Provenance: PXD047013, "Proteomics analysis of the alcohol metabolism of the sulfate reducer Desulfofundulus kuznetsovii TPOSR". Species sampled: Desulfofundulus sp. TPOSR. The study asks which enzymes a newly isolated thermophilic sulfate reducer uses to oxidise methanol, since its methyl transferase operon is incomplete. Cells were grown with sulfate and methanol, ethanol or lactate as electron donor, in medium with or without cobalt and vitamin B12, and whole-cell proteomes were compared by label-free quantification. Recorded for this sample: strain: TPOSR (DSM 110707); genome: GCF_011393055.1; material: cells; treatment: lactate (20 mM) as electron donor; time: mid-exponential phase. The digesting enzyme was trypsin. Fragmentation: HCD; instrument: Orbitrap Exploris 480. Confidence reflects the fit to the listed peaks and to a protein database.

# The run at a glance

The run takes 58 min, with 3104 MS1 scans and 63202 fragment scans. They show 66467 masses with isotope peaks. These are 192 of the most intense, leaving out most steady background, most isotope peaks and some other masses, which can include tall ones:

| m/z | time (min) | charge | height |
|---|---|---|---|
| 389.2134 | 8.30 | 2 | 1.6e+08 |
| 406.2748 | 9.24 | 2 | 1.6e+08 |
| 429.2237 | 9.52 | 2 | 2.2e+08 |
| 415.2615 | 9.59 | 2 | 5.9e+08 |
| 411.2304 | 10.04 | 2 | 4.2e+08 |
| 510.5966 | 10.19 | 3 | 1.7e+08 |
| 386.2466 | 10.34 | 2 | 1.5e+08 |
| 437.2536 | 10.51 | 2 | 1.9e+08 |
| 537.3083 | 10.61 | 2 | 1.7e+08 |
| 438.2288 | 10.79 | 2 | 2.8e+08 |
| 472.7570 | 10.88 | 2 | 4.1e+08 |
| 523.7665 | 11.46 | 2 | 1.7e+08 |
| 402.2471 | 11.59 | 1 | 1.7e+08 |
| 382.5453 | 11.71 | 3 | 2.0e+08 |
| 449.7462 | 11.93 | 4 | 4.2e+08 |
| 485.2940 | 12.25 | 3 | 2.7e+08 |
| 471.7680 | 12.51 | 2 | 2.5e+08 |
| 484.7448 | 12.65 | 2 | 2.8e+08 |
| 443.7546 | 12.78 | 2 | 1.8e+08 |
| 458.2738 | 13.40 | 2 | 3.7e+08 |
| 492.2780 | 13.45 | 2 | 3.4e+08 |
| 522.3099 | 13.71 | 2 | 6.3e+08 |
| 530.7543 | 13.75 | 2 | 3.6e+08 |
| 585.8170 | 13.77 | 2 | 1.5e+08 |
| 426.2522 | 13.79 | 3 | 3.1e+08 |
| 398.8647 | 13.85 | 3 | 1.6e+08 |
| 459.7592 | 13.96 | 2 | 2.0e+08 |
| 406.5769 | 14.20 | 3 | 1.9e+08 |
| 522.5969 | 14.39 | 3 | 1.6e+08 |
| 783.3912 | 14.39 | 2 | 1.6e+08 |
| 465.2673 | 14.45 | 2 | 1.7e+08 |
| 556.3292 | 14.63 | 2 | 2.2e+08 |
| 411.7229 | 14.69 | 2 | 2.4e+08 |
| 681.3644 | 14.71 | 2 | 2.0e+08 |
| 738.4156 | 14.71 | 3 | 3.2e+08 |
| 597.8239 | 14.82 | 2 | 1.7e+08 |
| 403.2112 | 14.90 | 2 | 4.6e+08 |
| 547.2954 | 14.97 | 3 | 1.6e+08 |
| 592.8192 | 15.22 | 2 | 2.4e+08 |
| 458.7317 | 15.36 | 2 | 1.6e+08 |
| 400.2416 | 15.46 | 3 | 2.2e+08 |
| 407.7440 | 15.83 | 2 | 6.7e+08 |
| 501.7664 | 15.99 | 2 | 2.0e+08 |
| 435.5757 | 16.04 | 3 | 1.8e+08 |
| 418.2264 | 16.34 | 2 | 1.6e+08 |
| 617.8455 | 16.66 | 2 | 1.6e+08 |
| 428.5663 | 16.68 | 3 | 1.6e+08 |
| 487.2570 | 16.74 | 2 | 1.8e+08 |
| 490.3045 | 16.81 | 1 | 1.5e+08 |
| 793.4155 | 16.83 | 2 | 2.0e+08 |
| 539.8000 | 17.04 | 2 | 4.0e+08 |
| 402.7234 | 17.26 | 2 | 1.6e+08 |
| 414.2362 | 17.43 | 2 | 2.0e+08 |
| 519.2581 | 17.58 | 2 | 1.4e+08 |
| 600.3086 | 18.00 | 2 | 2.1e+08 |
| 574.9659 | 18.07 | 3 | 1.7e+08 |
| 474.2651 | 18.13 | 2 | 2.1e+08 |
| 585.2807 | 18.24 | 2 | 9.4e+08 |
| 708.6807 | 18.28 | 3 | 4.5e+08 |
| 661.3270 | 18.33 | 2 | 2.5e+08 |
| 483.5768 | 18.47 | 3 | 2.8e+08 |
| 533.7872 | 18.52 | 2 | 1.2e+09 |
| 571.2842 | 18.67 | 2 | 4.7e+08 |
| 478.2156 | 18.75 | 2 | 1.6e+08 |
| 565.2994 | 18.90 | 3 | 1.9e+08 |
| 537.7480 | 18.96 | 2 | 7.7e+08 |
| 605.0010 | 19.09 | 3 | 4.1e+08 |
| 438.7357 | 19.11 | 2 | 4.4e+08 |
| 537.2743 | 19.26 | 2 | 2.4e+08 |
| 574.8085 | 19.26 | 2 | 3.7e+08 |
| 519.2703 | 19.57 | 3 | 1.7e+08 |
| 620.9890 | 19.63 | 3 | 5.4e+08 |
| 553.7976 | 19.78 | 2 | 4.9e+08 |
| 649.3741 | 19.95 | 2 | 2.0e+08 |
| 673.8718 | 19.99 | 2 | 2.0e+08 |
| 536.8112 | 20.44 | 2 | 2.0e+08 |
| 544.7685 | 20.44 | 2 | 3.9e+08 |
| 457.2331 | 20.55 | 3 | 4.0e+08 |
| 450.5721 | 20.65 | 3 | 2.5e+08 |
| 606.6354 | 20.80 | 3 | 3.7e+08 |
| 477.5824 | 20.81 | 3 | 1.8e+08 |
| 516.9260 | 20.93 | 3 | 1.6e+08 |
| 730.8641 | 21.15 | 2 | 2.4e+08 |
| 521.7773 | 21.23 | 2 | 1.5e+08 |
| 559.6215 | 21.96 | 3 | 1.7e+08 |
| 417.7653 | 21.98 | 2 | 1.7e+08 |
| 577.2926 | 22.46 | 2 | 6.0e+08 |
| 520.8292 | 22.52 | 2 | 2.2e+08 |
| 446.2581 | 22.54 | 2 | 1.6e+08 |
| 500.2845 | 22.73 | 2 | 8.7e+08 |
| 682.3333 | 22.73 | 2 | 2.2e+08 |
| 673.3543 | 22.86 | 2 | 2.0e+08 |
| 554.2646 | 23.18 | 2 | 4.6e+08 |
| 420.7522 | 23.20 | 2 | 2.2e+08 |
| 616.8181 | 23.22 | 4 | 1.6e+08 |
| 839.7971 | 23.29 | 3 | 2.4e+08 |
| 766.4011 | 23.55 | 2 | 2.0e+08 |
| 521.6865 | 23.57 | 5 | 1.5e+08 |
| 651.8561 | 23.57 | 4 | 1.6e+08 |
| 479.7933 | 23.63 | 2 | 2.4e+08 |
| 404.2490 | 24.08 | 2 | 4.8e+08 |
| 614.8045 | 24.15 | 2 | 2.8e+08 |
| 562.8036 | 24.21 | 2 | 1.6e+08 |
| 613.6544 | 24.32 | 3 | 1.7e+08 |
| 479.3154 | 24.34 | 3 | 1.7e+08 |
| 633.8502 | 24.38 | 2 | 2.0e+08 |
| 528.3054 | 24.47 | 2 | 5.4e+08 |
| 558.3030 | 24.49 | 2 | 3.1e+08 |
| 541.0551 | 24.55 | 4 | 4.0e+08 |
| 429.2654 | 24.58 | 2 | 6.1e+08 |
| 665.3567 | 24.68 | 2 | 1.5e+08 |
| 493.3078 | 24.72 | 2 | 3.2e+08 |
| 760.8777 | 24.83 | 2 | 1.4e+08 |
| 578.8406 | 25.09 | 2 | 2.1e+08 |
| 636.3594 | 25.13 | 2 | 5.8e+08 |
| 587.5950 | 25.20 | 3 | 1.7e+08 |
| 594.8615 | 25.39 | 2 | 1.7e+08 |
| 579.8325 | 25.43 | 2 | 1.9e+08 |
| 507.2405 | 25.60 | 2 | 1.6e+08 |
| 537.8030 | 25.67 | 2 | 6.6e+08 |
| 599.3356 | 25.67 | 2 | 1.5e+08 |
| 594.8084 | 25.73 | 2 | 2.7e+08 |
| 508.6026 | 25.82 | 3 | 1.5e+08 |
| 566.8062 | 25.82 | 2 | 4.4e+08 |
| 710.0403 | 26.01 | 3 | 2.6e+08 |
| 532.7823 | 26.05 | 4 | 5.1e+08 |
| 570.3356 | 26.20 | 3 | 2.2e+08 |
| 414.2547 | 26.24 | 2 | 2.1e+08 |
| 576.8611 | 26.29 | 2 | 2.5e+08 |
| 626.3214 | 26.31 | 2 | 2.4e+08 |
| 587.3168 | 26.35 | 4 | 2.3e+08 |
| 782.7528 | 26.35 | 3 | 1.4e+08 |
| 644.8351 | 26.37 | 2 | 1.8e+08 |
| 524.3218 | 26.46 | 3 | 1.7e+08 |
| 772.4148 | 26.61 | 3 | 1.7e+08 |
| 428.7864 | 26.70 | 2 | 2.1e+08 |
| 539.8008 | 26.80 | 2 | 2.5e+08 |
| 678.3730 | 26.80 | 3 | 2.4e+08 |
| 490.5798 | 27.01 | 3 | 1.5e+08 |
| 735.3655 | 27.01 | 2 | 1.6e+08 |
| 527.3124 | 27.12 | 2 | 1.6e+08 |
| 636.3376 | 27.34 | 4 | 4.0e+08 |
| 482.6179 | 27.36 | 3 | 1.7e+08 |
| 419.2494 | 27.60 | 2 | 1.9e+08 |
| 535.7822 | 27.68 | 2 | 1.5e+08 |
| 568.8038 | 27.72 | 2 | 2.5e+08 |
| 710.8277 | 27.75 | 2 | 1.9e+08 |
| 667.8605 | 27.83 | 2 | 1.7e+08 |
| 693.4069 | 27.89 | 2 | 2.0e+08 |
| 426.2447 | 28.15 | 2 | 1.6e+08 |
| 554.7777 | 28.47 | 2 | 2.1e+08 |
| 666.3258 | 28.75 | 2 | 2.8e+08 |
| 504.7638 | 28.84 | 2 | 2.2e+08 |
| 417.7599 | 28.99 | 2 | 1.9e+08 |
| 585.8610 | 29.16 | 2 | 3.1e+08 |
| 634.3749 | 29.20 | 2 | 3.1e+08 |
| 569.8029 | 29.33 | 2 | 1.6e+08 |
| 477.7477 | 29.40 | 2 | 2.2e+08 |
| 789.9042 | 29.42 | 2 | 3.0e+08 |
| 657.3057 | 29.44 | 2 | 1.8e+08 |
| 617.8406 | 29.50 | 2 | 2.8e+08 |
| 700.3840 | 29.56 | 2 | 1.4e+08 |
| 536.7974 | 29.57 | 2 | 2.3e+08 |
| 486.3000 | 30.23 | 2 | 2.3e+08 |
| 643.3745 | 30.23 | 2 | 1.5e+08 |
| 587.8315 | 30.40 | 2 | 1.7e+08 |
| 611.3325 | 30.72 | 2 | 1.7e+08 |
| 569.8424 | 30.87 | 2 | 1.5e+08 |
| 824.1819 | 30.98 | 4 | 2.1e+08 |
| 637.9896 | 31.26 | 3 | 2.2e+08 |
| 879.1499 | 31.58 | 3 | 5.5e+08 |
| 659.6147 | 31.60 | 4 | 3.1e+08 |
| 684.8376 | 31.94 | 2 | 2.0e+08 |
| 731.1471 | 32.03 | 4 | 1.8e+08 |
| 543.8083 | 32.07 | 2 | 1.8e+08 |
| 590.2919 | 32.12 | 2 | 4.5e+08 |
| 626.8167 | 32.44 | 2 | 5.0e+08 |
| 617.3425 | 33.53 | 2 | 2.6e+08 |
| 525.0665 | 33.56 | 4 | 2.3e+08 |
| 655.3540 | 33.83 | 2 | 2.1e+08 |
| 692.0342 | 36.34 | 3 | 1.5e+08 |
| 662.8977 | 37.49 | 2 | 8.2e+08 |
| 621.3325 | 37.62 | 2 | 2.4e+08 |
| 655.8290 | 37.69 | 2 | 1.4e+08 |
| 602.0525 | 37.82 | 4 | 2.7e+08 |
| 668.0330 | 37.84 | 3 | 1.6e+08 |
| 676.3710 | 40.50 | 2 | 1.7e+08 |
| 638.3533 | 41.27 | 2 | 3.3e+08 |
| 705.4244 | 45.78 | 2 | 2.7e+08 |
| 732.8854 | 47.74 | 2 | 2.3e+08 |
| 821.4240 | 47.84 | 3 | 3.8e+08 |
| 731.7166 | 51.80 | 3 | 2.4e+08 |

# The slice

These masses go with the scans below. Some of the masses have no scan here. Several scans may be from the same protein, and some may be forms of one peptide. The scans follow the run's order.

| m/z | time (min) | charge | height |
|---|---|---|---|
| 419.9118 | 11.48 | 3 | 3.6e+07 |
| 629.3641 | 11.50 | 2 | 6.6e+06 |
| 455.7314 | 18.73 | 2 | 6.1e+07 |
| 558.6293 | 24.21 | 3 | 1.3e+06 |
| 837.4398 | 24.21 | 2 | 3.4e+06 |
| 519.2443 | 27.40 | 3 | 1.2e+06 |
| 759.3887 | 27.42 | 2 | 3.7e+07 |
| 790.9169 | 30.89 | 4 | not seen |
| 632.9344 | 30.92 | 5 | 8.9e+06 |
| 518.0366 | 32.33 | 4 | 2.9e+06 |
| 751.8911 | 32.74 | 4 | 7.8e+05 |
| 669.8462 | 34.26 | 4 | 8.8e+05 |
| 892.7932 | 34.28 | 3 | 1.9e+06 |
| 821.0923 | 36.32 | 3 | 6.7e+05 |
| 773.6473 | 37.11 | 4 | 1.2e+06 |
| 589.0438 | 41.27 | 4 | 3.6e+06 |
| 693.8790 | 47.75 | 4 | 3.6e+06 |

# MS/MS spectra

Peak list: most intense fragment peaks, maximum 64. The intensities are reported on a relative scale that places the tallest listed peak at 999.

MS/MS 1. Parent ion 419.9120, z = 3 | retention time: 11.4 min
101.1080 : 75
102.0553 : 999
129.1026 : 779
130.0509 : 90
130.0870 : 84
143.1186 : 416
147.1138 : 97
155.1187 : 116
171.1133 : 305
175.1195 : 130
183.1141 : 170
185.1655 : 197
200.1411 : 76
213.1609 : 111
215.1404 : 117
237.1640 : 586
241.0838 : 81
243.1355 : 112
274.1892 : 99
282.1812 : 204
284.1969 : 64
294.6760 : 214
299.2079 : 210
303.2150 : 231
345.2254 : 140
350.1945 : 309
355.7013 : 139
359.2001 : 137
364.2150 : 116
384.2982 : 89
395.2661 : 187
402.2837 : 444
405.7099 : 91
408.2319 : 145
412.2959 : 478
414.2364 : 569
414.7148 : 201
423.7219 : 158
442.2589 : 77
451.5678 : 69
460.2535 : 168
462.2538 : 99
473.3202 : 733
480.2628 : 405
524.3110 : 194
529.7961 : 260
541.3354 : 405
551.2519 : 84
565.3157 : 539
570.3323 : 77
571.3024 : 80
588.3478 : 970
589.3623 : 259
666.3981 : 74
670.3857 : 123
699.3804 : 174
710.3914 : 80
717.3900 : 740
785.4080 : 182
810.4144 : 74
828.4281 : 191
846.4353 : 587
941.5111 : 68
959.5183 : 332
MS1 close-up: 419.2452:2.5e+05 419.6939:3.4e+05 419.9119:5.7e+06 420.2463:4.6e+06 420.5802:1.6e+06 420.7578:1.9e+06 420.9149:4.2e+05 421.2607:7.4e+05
Shortlist:
1) KAVLEEDAVRK | 99%
Annotated peaks:
ion	m/z
imm E	102.0553
y(5)	588.3478
y(1)-18	129.1026
y(6)	717.3900
y(4)	473.3202
y(7)	846.4353
y(4)(2+)	237.1640
precursor-17(3+)	414.2364
y(10)(2+)	565.3157
b(4)	412.2959
y(3)	402.2837
int. AV-28	143.1186
y(8)(2+)	480.2628
b(5)	541.3354
y(8)	959.5183
y(6)-18(2+)	350.1945
int. AV	171.1133
y(9)(2+)	529.7961
y(2)	303.2150
y(5)(2+)	294.6760
b(3)	299.2079
b(3)-17	282.1812
y(7)-18(2+)	414.7148
int. VL-28	185.1655
b(5)-17	524.3110
y(7)-18	828.4281
b(4)-17	395.2661
b(7)	785.4080
y(6)-18	699.3804
b(2)-17	183.1141
y(7)(2+)	423.7219
y(6)(2+)	359.2001
b(6)	670.3857
int. LE-28	215.1404
int. LE	243.1355
int. VL	213.1609
y(1)	147.1138
a(4)	384.2982
y(1)-17	130.0870
y(5)-18	570.3323
b(2)	200.1411
a(1)	101.1080
y(8)-18	941.5111
int. AVL	284.1969

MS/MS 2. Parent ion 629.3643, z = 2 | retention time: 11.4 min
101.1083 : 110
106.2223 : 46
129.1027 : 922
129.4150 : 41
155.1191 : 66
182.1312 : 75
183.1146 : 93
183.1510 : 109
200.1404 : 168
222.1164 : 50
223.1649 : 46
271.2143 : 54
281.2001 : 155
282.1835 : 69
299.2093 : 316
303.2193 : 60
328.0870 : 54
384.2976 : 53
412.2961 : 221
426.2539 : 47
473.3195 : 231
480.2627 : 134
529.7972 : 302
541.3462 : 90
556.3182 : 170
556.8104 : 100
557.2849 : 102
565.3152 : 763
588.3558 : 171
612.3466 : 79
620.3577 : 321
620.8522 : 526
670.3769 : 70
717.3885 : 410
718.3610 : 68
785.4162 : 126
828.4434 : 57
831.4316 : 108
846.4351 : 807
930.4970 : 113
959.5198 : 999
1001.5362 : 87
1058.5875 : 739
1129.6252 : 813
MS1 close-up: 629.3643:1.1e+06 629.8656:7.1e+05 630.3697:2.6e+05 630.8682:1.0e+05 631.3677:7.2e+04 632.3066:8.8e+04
The same neutral mass as scan 1, in a different charge state and at about the same time. Recurring here: scan 1's y(4), y(5), y(6), y(7), y(8), y(8)(2+), y(9)(2+) and y(10)(2+).
Shortlist:
1) KAVLEEDAVRK | 99%
Annotated peaks:
ion	m/z
y(8)	959.5198
y(1)-18	129.1027
y(10)	1129.6252
y(7)	846.4351
y(10)(2+)	565.3152
y(9)	1058.5875
precursor-17(2+)	620.8522
y(6)	717.3885
precursor-18(2+)	620.3577
b(3)	299.2093
y(9)(2+)	529.7972
y(4)	473.3195
b(4)	412.2961
y(5)	588.3558
b(10)(2+)	556.3182
b(2)	200.1404
b(3)-18	281.2001
y(8)(2+)	480.2627
b(7)	785.4162
a(1)	101.1083
y(10)-17(2+)	556.8104
b(2)-17	183.1146
b(2)-18	182.1312
b(6)	670.3769
b(3)-17	282.1835
y(2)	303.2193
a(3)	271.2143
a(4)	384.2976

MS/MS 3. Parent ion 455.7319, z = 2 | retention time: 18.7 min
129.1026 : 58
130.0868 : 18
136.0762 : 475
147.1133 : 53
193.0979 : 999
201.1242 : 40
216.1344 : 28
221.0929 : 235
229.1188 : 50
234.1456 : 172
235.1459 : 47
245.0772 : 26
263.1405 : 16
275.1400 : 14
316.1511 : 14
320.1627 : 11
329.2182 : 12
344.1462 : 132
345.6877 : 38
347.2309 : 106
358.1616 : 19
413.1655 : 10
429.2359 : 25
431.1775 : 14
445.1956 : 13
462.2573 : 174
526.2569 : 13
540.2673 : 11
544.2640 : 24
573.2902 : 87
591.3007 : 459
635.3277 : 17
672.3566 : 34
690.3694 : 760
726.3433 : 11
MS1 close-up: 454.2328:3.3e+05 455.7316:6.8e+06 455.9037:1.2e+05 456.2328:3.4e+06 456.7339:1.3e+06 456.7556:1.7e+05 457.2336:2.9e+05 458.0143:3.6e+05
Shortlist:
1) GYVEDLSK | 99%
Annotated peaks:
ion	m/z
a(2)	193.0979
y(6)	690.3694
imm Y	136.0762
y(5)	591.3007
b(2)	221.0929
y(4)	462.2573
y(2)	234.1456
int. VED	344.1462
y(3)	347.2309
y(5)-18	573.2902
y(1)-18	129.1026
y(1)	147.1133
int. VE	229.1188
int. YV-28	235.1459
int. LS	201.1242
y(6)(2+)	345.6877
y(6)-18	672.3566
y(2)-18	216.1344
int. ED	245.0772
int. EDL	358.1616
y(1)-17	130.0868
int. YV	263.1405
int. DLS	316.1511
int. EDLS	445.1956
y(3)-18	329.2182
b(3)	320.1627

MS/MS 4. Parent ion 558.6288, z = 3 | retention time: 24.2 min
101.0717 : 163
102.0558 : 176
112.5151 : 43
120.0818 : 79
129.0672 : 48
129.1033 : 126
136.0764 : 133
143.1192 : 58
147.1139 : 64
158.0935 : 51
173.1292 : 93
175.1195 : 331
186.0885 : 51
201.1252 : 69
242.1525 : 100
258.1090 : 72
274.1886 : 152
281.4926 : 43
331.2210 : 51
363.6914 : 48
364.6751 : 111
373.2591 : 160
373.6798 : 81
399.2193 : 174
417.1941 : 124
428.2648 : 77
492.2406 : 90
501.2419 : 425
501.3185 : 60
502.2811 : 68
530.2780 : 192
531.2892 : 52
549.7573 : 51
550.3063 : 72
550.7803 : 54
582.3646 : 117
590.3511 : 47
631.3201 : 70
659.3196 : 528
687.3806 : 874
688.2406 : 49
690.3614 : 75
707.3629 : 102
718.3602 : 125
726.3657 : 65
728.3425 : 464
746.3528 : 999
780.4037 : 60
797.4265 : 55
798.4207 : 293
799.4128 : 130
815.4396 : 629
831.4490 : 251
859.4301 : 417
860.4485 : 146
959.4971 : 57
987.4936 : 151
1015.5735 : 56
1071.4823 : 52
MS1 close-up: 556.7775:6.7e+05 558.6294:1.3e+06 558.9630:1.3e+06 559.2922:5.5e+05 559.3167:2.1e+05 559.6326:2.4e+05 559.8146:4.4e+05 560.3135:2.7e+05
Shortlist:
1) REMLESLQEGQVVR | 99%
Annotated peaks:
ion	m/z
b(6)	746.3528
y(6)	687.3806
y(7)	815.4396
b(5)	659.3196
b(6)-18	728.3425
b(7)	859.4301
y(1)	175.1195
y(7)-17	798.4207
b(4)	530.2780
imm E	102.0558
y(7)-18(2+)	399.2193
imm Q	101.0717
y(3)	373.2591
y(2)	274.1886
b(8)	987.4936
a(6)	718.3602
b(3)	417.1941
b(6)-18(2+)	364.6751
int. LQ	242.1525
int. SL-28	173.1292
b(6)(2+)	373.6798
int. QE	258.1090
int. SL	201.1252
a(4)	502.2811
y(4)	501.3185
a(8)	959.4971
y(7)-18	797.4265
int. GQ	186.0885
y(1)-17	158.0935

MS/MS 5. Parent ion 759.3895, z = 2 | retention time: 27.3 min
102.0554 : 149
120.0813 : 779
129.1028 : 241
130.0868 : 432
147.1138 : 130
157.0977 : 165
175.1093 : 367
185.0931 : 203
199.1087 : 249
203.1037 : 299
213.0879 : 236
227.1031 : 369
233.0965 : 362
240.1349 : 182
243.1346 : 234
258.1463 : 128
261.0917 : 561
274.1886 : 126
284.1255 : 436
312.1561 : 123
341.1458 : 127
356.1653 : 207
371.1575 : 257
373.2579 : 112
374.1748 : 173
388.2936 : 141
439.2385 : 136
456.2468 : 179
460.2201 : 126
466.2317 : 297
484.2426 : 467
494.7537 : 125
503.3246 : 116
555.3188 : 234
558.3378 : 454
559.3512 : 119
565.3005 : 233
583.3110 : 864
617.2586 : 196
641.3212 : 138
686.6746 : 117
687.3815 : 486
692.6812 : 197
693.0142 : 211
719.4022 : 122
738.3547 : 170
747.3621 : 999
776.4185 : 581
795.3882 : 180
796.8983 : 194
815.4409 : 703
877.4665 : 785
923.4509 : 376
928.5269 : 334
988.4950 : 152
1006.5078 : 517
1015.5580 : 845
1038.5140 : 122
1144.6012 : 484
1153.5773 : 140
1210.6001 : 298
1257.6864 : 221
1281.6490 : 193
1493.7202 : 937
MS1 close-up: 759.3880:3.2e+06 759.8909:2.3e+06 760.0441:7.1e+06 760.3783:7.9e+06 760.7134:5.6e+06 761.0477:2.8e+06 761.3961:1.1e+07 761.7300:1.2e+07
Relative to scan 4, the neutral mass is about 156.10 Da lighter. The peaks in common include scan 4's y(2), y(3), y(6) and y(7). Moved by the same mass: scan 4's b(3) to 261.0917 (b(2) here), b(4) to 374.1748 (b(3) here).
Shortlist:
1) EMLESLQEGQVVR | 99%
Annotated peaks:
ion	m/z
y(9)	1015.5580
y(7)	815.4409
b(2)	261.0917
y(6)	687.3815
y(10)	1144.6012
y(5)	558.3378
a(2)	233.0965
y(8)	928.5269
y(11)	1257.6864
b(3)-18	356.1653
b(3)	374.1748
a(1)	102.0554
y(2)	274.1886
y(3)	373.2579

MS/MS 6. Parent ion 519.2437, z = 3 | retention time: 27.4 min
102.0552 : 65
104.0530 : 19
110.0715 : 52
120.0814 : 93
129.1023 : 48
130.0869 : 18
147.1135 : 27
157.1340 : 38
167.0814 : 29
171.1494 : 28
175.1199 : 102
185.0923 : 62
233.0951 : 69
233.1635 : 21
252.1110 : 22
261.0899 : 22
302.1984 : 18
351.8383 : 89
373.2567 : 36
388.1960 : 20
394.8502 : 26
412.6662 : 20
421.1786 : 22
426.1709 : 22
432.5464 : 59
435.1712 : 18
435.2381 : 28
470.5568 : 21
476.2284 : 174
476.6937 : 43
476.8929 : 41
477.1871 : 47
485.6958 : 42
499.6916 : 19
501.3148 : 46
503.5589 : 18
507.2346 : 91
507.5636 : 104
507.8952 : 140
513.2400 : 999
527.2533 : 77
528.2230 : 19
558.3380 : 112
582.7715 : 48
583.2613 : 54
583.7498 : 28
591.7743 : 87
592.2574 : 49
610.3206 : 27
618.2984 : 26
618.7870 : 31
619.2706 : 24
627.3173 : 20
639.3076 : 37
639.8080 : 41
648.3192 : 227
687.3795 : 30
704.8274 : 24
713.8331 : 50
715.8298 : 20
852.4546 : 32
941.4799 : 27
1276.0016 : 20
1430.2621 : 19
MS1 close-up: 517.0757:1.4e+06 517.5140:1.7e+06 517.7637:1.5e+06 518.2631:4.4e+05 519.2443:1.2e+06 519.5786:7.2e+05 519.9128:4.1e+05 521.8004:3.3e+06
Against scan 5, the neutral mass is about 37.94 Da heavier. The peaks in common include that scan's b(2), y(3) and y(5).
Shortlist:
1) EMLESLQEGQVVR plus a calcium ion in place of two protons (+37.947 Da), site not determined | 90%
Annotated peaks:
ion	m/z
precursor-18(3+)	513.2400
y(11)(2+)	648.3192
y(12)(3+)	476.2284
y(5)	558.3380
y(1)	175.1199
y(10)(2+)	591.7743
y(9)(2+)	527.2533
a(2)	233.0951
a(1)	102.0552
y(11)(3+)	432.5464
y(10)-17(2+)	583.2613
y(12)(2+)	713.8331
y(10)-18(2+)	582.7715
y(4)	501.3148
y(11)-17(2+)	639.8080
y(11)-18(2+)	639.3076
y(3)	373.2567
y(10)(3+)	394.8502
y(12)-18(2+)	704.8274
b(2)	261.0899
imm M	104.0530

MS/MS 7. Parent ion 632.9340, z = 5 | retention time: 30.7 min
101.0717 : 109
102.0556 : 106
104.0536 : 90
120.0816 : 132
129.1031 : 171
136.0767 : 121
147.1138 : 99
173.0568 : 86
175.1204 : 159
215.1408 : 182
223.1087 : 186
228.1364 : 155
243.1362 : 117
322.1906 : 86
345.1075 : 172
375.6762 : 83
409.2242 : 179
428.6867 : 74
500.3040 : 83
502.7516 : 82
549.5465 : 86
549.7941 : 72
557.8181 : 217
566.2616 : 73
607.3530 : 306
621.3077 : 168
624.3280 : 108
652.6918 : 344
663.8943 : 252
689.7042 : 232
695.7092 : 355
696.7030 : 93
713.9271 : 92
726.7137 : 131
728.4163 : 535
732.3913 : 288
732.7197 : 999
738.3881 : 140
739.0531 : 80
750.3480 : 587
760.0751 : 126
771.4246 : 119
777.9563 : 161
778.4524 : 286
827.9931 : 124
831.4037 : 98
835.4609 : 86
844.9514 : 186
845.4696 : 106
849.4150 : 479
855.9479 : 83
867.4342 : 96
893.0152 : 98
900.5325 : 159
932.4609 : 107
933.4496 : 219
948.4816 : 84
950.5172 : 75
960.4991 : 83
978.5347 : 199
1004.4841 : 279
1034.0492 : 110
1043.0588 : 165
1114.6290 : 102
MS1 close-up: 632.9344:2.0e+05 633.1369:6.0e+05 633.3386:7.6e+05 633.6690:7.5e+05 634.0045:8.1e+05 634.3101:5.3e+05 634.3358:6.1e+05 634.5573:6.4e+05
Shortlist:
1) HVATPDEVVQEGDEVEVKVLNVDRAEKR | 90%
Annotated peaks:
ion	m/z
b(7)	750.3480
b(8)	849.4150
y(18)(3+)	695.7092
y(17)(3+)	652.6918
y(13)(2+)	778.4524
y(17)(2+)	978.5347
b(4)	409.2242
b(6)	621.3077
y(18)(2+)	1043.0588
y(1)	175.1204
y(19)(3+)	738.3881
y(14)(2+)	827.9931
y(20)(3+)	771.4246
y(18)-18(2+)	1034.0492
imm Q	101.0717
imm E	102.0556
b(8)-18	831.4037
y(12)(2+)	713.9271
b(9)	948.4816
b(7)(2+)	375.6762

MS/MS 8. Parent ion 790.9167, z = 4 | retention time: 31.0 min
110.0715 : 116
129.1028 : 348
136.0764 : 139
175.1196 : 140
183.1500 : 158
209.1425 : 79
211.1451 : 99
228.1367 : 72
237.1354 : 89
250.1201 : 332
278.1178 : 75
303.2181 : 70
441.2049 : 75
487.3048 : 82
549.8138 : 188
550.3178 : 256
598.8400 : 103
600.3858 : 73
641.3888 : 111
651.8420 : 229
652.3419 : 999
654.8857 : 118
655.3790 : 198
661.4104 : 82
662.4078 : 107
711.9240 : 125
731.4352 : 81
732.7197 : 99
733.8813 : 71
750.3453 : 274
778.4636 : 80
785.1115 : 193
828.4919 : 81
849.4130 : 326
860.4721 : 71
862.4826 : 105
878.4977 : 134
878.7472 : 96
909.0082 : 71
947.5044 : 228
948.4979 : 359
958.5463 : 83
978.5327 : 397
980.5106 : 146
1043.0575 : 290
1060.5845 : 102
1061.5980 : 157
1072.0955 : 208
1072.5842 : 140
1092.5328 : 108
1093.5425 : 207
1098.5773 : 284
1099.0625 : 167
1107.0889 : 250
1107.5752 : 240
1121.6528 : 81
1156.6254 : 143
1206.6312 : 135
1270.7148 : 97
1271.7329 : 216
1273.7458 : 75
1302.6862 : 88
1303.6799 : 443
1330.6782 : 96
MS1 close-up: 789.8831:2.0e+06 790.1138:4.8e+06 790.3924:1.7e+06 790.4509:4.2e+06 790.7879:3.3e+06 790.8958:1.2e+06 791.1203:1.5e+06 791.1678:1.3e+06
The same neutral mass as scan 7, in a different charge state and at about the same time. Shared peaks include scan 7's b(7), b(8), b(9), y(1), y(13)(2+), y(17)(2+) and y(18)(2+).
Shortlist:
1) HVATPDEVVQEGDEVEVKVLNVDRAEKR | 90%
Annotated peaks:
ion	m/z
y(17)(2+)	978.5327
b(9)	948.4979
b(8)	849.4130
y(18)(2+)	1043.0575
y(19)-17(2+)	1098.5773
b(7)	750.3453
y(19)(2+)	1107.0889
y(20)(2+)	1156.6254
y(1)	175.1196
imm H	110.0715
y(5)-18	641.3888
b(2)	237.1354
y(13)(2+)	778.4636
a(2)	209.1425
y(2)	303.2181
Probably co-isolated: KVNIVVHGHNPLLSEMIVAAAR, 3+, precursor 790.12. Ions: y(5) 487.3048, y(6) 600.3858, y(8) 860.4721, y(9) 947.5044, y(10) 1060.5845

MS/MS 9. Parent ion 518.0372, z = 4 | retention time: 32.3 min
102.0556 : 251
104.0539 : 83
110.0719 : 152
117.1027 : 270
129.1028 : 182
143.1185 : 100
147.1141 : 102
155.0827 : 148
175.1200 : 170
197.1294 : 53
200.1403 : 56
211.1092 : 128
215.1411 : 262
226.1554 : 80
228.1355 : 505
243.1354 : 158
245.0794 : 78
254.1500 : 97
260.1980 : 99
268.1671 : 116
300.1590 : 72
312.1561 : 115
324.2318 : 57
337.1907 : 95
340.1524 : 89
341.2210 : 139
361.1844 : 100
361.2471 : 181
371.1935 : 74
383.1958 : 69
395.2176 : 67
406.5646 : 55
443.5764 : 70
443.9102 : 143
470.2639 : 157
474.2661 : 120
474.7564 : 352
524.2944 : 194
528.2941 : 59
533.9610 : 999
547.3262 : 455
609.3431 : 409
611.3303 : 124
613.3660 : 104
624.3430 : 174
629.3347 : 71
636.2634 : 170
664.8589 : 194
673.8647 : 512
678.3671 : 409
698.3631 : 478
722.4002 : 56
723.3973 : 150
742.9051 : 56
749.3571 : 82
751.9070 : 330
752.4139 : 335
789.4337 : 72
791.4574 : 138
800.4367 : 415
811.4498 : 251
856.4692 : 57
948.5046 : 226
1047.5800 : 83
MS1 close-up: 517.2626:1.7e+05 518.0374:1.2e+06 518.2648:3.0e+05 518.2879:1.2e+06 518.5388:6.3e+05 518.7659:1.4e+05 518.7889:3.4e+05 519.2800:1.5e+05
Shortlist:
1) VQLEPGVEGLVHISHLADR | 99%
Annotated peaks:
ion	m/z
y(15)(3+)	533.9610
y(12)(2+)	673.8647
b(2)	228.1355
y(6)	698.3631
y(15)(2+)	800.4367
y(11)(2+)	609.3431
y(8)(2+)	474.7564
y(14)(2+) 13C	752.4139
y(14)(2+)	751.9070
int. LE-28	215.1411
imm E	102.0556
y(7)	811.4498
y(8)	948.5046
y(9)(2+)	524.2944
y(12)-18(2+)	664.8589
b(6)	624.3430
y(1)	175.1200
int. LE	243.1354
b(4)	470.2639
imm H	110.0719
int. PG	155.0827
b(3)	341.2210
b(2)-17	211.1092
y(5)	611.3303
y(4)	474.2661
y(3)	361.1844
int. PGV	254.1500
y(9)	1047.5800
int. QLE	371.1935
b(15)-18(2+)	789.4337
int. EGL	300.1590
int. EPGV	383.1958
a(2)	200.1403
y(14)-18(2+)	742.9051
y(11)(3+)	406.5646

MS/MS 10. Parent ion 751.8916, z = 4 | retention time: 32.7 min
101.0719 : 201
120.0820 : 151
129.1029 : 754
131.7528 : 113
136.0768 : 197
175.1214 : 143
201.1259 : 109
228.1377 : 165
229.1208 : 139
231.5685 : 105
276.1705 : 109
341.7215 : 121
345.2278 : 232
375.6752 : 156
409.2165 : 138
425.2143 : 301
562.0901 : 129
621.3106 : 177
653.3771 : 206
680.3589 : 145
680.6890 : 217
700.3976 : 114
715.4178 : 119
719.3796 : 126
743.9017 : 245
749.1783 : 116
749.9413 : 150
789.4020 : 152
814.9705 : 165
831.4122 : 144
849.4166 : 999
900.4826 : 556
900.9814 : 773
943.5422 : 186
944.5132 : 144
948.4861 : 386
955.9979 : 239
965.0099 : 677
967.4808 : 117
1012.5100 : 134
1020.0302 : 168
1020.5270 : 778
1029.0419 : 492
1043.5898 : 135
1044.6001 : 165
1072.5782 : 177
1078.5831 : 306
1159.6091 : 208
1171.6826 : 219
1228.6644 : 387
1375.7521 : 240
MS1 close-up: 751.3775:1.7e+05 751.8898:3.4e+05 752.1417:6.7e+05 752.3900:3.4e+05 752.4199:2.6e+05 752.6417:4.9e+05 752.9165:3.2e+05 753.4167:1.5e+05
Relative to scan 7, the neutral mass is about 156.10 Da lighter. Shared peaks include that scan's b(4), b(6), b(7)(2+), b(8) and b(9). Moved by the same mass, divided by the ion's charge: scan 7's y(13)(2+) to 700.3976 (y(12)(2+) here), y(14)(2+) to 749.9413 (y(13)(2+) here), y(17)(2+) to 900.4826 (y(16)(2+) here), y(18)(2+) to 965.0099 (y(17)(2+) here), y(20)(3+) to 719.3796 (y(19)(3+) here).
Shortlist:
1) HVATPDEVVQEGDEVEVKVLNVDRAEK | 90%
Annotated peaks:
ion	m/z
b(8)	849.4166
y(18)-17(2+)	1020.5270
y(16)(2+) 13C	900.9814
y(1)-18	129.1029
y(17)(2+)	965.0099
y(16)(2+)	900.4826
y(18)(2+)	1029.0419
b(9)	948.4861
y(19)(2+)	1078.5831
b(8)(2+)	425.2143
y(17)-18(2+)	955.9979
y(10)	1171.6826
imm Q	101.0719
b(6)	621.3106
y(18)-18(2+)	1020.0302
int. VQ	228.1377
y(9) 13C	1044.6001
b(7)(2+)	375.6752
y(13)(2+)	749.9413
b(8)-18	831.4122
y(8)	944.5132
int. EV	229.1208
b(4)	409.2165
y(9)	1043.5898
y(19)(3+)	719.3796
y(12)(2+)	700.3976
int. EV-28	201.1259
Probably co-isolated: KFGVEVEALADGLR, 2+, precursor 752.42. Ions: y(1) 175.1214, b(2) 276.1705, y(3) 345.2278, y(7) 715.4178, b(11) 1159.6091, y(12) 1228.6644

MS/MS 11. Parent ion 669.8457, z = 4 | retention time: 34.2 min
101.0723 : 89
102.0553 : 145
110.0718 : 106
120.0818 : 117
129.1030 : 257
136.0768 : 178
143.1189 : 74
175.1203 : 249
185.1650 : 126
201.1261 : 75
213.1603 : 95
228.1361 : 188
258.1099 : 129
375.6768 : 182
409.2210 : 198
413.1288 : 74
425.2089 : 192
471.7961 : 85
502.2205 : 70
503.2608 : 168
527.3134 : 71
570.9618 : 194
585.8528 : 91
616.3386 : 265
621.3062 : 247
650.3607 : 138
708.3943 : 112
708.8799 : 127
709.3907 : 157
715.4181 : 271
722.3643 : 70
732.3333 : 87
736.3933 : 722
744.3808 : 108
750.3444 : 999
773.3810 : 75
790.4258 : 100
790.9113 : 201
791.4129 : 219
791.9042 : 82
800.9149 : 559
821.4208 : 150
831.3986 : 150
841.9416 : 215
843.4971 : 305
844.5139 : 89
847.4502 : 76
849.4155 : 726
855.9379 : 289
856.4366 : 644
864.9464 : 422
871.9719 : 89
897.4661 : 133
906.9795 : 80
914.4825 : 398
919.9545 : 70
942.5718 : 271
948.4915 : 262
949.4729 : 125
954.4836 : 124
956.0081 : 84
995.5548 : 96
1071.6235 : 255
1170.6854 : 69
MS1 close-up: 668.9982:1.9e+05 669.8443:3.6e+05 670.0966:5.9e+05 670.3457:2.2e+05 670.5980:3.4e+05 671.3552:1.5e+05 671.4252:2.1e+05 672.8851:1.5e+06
Against scan 10, this peptide measures about 328.18 Da lighter. Recurring here: scan 10's b(4), b(6), b(7)(2+), b(8), b(8)(2+) and b(9). Shifted by that mass, divided by the ion's charge: scan 10's y(8) to 616.3386 (y(5) here), y(9) to 715.4181 (y(6) here), y(10) to 843.4971 (y(7) here), y(13)(2+) to 585.8528 (y(10)(2+) here), y(16)(2+) to 736.3933 (y(13)(2+) here).
Shortlist:
1) HVATPDEVVQEGDEVEVKVLNVDR | 99%
Annotated peaks:
ion	m/z
b(7)	750.3444
b(8)	849.4155
y(13)(2+)	736.3933
y(15)-17(2+)	856.4366
y(14)(2+)	800.9149
y(15)(2+)	864.9464
y(16)(2+)	914.4825
y(7)	843.4971
y(15)-18(2+)	855.9379
y(6)	715.4181
y(8)	942.5718
y(5)	616.3386
b(9)	948.4915
y(9)	1071.6235
y(1)	175.1203
b(6)	621.3062
b(4)	409.2210
b(8)(2+)	425.2089
int. VQ	228.1361
b(7)(2+)	375.6768
y(4)	503.2608
a(8)	821.4208
b(8)-18	831.3986
imm E	102.0553
y(11)(2+)	650.3607
int. QE	258.1099
int. VL-28	185.1650
imm H	110.0718
int. VL	213.1603
y(10)(2+)	585.8528
imm Q	101.0723
b(7)-18	732.3333
y(8)(2+)	471.7961
y(14)-18(2+)	791.9042
y(9)-18(2+)	527.3134
y(10)	1170.6854

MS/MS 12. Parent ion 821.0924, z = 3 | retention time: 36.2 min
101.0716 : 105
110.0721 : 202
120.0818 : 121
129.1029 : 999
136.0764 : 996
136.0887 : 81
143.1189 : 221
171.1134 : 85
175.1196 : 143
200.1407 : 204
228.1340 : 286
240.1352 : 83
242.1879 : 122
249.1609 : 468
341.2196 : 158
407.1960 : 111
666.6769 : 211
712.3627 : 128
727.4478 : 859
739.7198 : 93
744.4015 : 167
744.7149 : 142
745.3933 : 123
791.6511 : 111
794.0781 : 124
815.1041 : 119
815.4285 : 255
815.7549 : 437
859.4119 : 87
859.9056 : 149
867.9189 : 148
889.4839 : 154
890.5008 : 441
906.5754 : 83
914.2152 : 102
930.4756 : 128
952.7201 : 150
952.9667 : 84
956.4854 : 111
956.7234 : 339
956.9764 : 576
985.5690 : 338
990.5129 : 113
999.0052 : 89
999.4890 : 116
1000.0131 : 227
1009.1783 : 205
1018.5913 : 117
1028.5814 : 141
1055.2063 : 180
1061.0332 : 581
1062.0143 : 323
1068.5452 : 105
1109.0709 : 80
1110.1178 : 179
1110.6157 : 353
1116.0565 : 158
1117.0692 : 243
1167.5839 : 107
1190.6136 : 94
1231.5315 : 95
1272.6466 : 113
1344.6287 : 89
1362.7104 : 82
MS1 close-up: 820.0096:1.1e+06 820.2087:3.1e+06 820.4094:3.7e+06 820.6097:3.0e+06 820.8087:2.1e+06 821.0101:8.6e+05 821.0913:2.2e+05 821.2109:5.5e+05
Shortlist:
1) QVLPNPWDNVEEKYPVGSIVR with a sodium ion in place of a proton (+21.982 Da) (unlocalised) | 40%
2) something else | 60%
Annotated peaks:
ion	m/z
imm Y	136.0764
y(7)	727.4478
y(18)(2+)	1061.0332
b(16)-18(2+)	956.9764
y(8)	890.5008
b(2)	228.1340
precursor-17(3+)	815.4285
a(2)	200.1407
b(3)	341.2196
b(14)(2+)	867.9189
y(1)	175.1196
y(13)(2+)	745.3933
y(9)	1018.5913
a(1)	101.0716
b(14)-17(2+)	859.4119
y(19)-17(2+)	1109.0709

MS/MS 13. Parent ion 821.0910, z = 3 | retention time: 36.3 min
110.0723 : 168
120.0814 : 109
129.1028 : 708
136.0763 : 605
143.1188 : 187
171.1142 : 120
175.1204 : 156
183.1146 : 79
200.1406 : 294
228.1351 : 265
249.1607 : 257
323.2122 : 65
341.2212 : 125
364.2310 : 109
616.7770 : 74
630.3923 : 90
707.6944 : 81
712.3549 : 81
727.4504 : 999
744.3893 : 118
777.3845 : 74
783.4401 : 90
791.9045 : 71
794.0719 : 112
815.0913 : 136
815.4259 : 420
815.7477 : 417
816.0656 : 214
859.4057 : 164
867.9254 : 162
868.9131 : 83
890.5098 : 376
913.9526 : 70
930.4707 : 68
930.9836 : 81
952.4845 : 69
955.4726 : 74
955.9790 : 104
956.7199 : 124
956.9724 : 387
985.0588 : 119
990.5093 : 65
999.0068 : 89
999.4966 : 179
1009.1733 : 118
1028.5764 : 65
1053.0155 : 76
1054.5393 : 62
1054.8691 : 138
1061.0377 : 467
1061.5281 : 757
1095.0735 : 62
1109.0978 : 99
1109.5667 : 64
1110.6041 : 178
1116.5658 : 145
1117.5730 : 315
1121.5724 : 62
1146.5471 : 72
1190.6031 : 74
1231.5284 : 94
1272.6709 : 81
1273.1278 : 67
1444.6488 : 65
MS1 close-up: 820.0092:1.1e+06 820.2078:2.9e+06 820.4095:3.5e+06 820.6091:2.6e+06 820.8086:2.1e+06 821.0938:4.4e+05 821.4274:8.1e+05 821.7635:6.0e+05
Shortlist:
1) QVLPNPWDNVEEKYPVGSIVR, carrying a sodium ion in place of a proton (+21.982 Da) at an undetermined site | 40%
2) something else | 60%
Annotated peaks:
ion	m/z
y(7)	727.4504
imm Y	136.0763
y(18)(2+)	1061.0377
precursor-17(3+)	815.4259
b(16)-18(2+)	956.9724
y(8)	890.5098
y(19)(2+)	1117.5730
a(2)	200.1406
b(2)	228.1351
b(14)-17(2+)	859.4057
b(14)(2+)	867.9254
y(1)	175.1204
precursor-18(3+)	815.0913
b(3)	341.2212
y(7)(2+)	364.2310
y(16)(2+) 13C	955.9790
y(6)	630.3923
y(18)(3+)	707.6944
y(16)(2+)	955.4726
b(13)-18(2+)	777.3845
b(3)-18	323.2122

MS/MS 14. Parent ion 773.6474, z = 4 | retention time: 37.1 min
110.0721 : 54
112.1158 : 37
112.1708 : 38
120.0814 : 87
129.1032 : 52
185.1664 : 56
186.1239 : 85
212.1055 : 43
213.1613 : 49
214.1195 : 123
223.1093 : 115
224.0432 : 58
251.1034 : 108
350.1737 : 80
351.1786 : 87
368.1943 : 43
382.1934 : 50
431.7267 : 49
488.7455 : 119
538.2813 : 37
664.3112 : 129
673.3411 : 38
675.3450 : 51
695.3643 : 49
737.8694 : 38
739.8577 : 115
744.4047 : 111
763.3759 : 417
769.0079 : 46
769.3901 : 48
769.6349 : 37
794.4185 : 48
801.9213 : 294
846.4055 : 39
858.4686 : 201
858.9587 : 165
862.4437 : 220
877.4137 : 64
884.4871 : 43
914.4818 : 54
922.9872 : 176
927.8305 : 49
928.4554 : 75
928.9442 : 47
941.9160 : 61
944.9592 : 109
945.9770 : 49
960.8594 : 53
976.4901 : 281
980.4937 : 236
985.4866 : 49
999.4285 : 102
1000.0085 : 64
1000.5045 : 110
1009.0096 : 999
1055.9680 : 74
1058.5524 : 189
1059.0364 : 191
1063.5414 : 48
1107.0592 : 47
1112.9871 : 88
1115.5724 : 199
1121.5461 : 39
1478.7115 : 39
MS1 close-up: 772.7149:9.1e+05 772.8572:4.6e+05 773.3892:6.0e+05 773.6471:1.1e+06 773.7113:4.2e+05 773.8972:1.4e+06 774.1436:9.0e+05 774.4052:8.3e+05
Shortlist:
1) VNHPSEVVNVGDEVD(+14.02)VMVLRVDRENEK | 15%
2) VNHPSEVVNVGDE(+14.02)VDVMVLRVDRENEK | 15%
3) something else | 70%
Same sequence; the site is what is uncertain.
Annotated peaks for the first candidate:
ion	m/z
y(17)(2+)	1009.0096
b(7)	763.3759
b(9)	976.4901
y(16)(2+)	980.4937
b(8)	862.4437
y(14)(2+)	858.4686
y(19)(2+)	1115.5724
y(18)(2+)	1058.5524
y(15)(2+)	922.9872
b(6)	664.3112
b(2)	214.1195
b(9)(2+)	488.7455
y(12)(2+)	744.4047
y(17)-17(2+)	1000.5045
b(3)	351.1786
a(2)	186.1239
y(17)-18(2+)	1000.0085
int. VL-28	185.1664
imm H	110.0721
y(24)(3+)	914.4818
y(1)-18	129.1032
y(5)	675.3450
b(7)(2+)	382.1934
int. VL	213.1613
b(8)(2+)	431.7267
precursor-17(4+)	769.3901
y(19)-17(2+)	1107.0592
precursor-17(4+) 13C	769.6349
b(10)(2+)	538.2813

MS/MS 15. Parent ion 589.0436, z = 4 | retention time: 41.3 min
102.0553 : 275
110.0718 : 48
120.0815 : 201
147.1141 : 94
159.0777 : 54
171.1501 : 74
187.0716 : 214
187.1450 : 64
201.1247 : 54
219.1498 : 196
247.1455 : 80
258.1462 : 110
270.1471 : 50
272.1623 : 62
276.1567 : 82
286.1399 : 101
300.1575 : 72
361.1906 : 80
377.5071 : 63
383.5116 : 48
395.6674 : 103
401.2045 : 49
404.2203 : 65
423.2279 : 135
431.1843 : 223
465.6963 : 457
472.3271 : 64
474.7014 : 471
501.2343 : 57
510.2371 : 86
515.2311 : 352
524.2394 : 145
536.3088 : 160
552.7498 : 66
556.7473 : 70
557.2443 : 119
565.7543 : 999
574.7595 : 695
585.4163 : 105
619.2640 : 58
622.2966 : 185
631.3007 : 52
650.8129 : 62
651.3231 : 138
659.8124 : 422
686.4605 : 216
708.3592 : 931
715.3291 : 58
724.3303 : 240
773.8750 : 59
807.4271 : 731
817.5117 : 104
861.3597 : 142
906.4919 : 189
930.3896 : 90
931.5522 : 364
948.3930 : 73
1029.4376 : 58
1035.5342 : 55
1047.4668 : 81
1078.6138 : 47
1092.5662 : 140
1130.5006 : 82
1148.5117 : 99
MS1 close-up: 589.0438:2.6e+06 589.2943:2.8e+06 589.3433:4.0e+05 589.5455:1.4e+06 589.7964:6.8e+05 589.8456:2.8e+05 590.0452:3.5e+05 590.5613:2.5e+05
Shortlist: none found

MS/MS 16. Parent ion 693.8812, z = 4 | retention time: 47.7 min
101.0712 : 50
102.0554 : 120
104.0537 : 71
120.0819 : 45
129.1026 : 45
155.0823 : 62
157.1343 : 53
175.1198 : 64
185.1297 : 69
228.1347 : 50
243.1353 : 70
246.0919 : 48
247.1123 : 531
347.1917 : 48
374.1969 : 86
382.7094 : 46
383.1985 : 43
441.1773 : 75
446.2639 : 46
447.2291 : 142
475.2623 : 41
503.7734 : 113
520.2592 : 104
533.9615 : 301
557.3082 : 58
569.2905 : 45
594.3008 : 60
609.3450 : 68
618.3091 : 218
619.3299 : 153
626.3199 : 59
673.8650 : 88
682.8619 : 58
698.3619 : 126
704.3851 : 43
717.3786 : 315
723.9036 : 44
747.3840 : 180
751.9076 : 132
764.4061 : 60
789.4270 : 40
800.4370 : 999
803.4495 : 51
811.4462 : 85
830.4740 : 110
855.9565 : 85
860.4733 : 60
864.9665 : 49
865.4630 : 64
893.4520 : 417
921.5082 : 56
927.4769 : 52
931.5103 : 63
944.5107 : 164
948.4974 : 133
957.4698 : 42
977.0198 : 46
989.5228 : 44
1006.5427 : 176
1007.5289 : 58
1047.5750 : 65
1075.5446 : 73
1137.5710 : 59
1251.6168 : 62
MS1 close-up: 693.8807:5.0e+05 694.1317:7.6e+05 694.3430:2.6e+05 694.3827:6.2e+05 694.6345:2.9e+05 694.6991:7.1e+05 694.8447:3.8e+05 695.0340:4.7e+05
Relative to scan 9, the neutral mass is about 703.38 Da heavier. Recurring here: scan 9's y(7), y(8), y(9), y(11)(2+), y(12)(2+), y(14)(2+), y(15)(2+) and y(15)(3+). Moved by the same mass: scan 9's b(2) to 931.5103 (b(9) here).
Shortlist:
1) LAPFGAFVQLEPGVEGLVHISHLADR | 99%
Annotated peaks:
ion	m/z
y(15)(2+)	800.4370
y(15)(3+)	533.9615
int. PFGAFV	619.3299
y(8)	948.4974
y(14)(2+)	751.9076
y(6)	698.3619
imm E	102.0554
int. PFGAF	520.2592
y(12)(2+)	673.8650
y(7)	811.4462
y(16)-18(2+)	855.9565
b(2)	185.1297
y(11)(2+)	609.3450
y(9)	1047.5750
y(16)(2+) 13C	865.4630
y(1)	175.1198
b(9)	931.5103
y(5)-17	594.3008
b(6)	557.3082
y(17)(2+)	921.5082
a(2)	157.1343
b(8)	803.4495
imm Q	101.0712
y(16)(2+)	864.9665
y(18)-17(2+)	977.0198
imm F	120.0819
b(7)	704.3851
Probably co-isolated: RPEPNVAEIMNIVGDIEGK, 3+, precursor 694.36. Ions: y(4) 446.2639, y(6) 618.3091, y(7) 717.3786, b(7) 764.4061, b(8) 893.4520, y(9) 944.5107, b(9) 1006.5427, y(10) 1075.5446, b(10) 1137.5710, b(11) 1251.6168

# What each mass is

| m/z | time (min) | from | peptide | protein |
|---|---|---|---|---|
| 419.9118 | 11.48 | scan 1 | KAVLEEDAVRK | ispH |
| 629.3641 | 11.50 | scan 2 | KAVLEEDAVRK | ispH |
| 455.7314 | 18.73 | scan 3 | GYVEDLSK | ispH |
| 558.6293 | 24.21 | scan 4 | REMLESLQEGQVVR | ispH |
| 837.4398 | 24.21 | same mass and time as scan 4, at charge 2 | REMLESLQEGQVVR | ispH |
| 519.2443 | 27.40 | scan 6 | EMLESLQEGQVVR plus a calcium ion in place of two protons (+37.947 Da), site not determined | ispH |
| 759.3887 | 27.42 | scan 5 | EMLESLQEGQVVR | ispH |
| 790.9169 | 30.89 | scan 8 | HVATPDEVVQEGDEVEVKVLNVDRAEKR | ispH |
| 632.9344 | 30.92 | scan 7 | HVATPDEVVQEGDEVEVKVLNVDRAEKR | ispH |
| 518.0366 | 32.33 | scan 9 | VQLEPGVEGLVHISHLADR | ispH |
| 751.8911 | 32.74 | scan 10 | HVATPDEVVQEGDEVEVKVLNVDRAEK | ispH |
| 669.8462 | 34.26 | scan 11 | HVATPDEVVQEGDEVEVKVLNVDR | ispH |
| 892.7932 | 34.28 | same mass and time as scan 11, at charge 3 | HVATPDEVVQEGDEVEVKVLNVDR | ispH |
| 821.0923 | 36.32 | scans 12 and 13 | QVLPNPWDNVEEKYPVGSIVR, carrying a sodium ion in place of a proton (+21.982 Da) at an undetermined site (only a guess) | ispH, if the peptide is right |
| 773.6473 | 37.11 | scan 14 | VNHPSEVVNVGDEVD(+14.02)VMVLRVDRENEK (only a guess) | ispH, if the peptide is right |
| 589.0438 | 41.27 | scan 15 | unlabelled | - |
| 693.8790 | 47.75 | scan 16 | LAPFGAFVQLEPGVEGLVHISHLADR | ispH |

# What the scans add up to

- Scans 1, 2, 3, 4, 5, 6, 7, 8, 9, 10, 11 and 16: 9 peptides of 4-hydroxy-3-methylbut-2-enyl diphosphate reductase (ispH, A0A1M6HHQ0, Desulfofundulus thermosubterraneus). These scans cover residues 465-472, 497-507, 509-522 and 613-666 of its 709 residues. Scans 12, 13 and 14 may belong here too.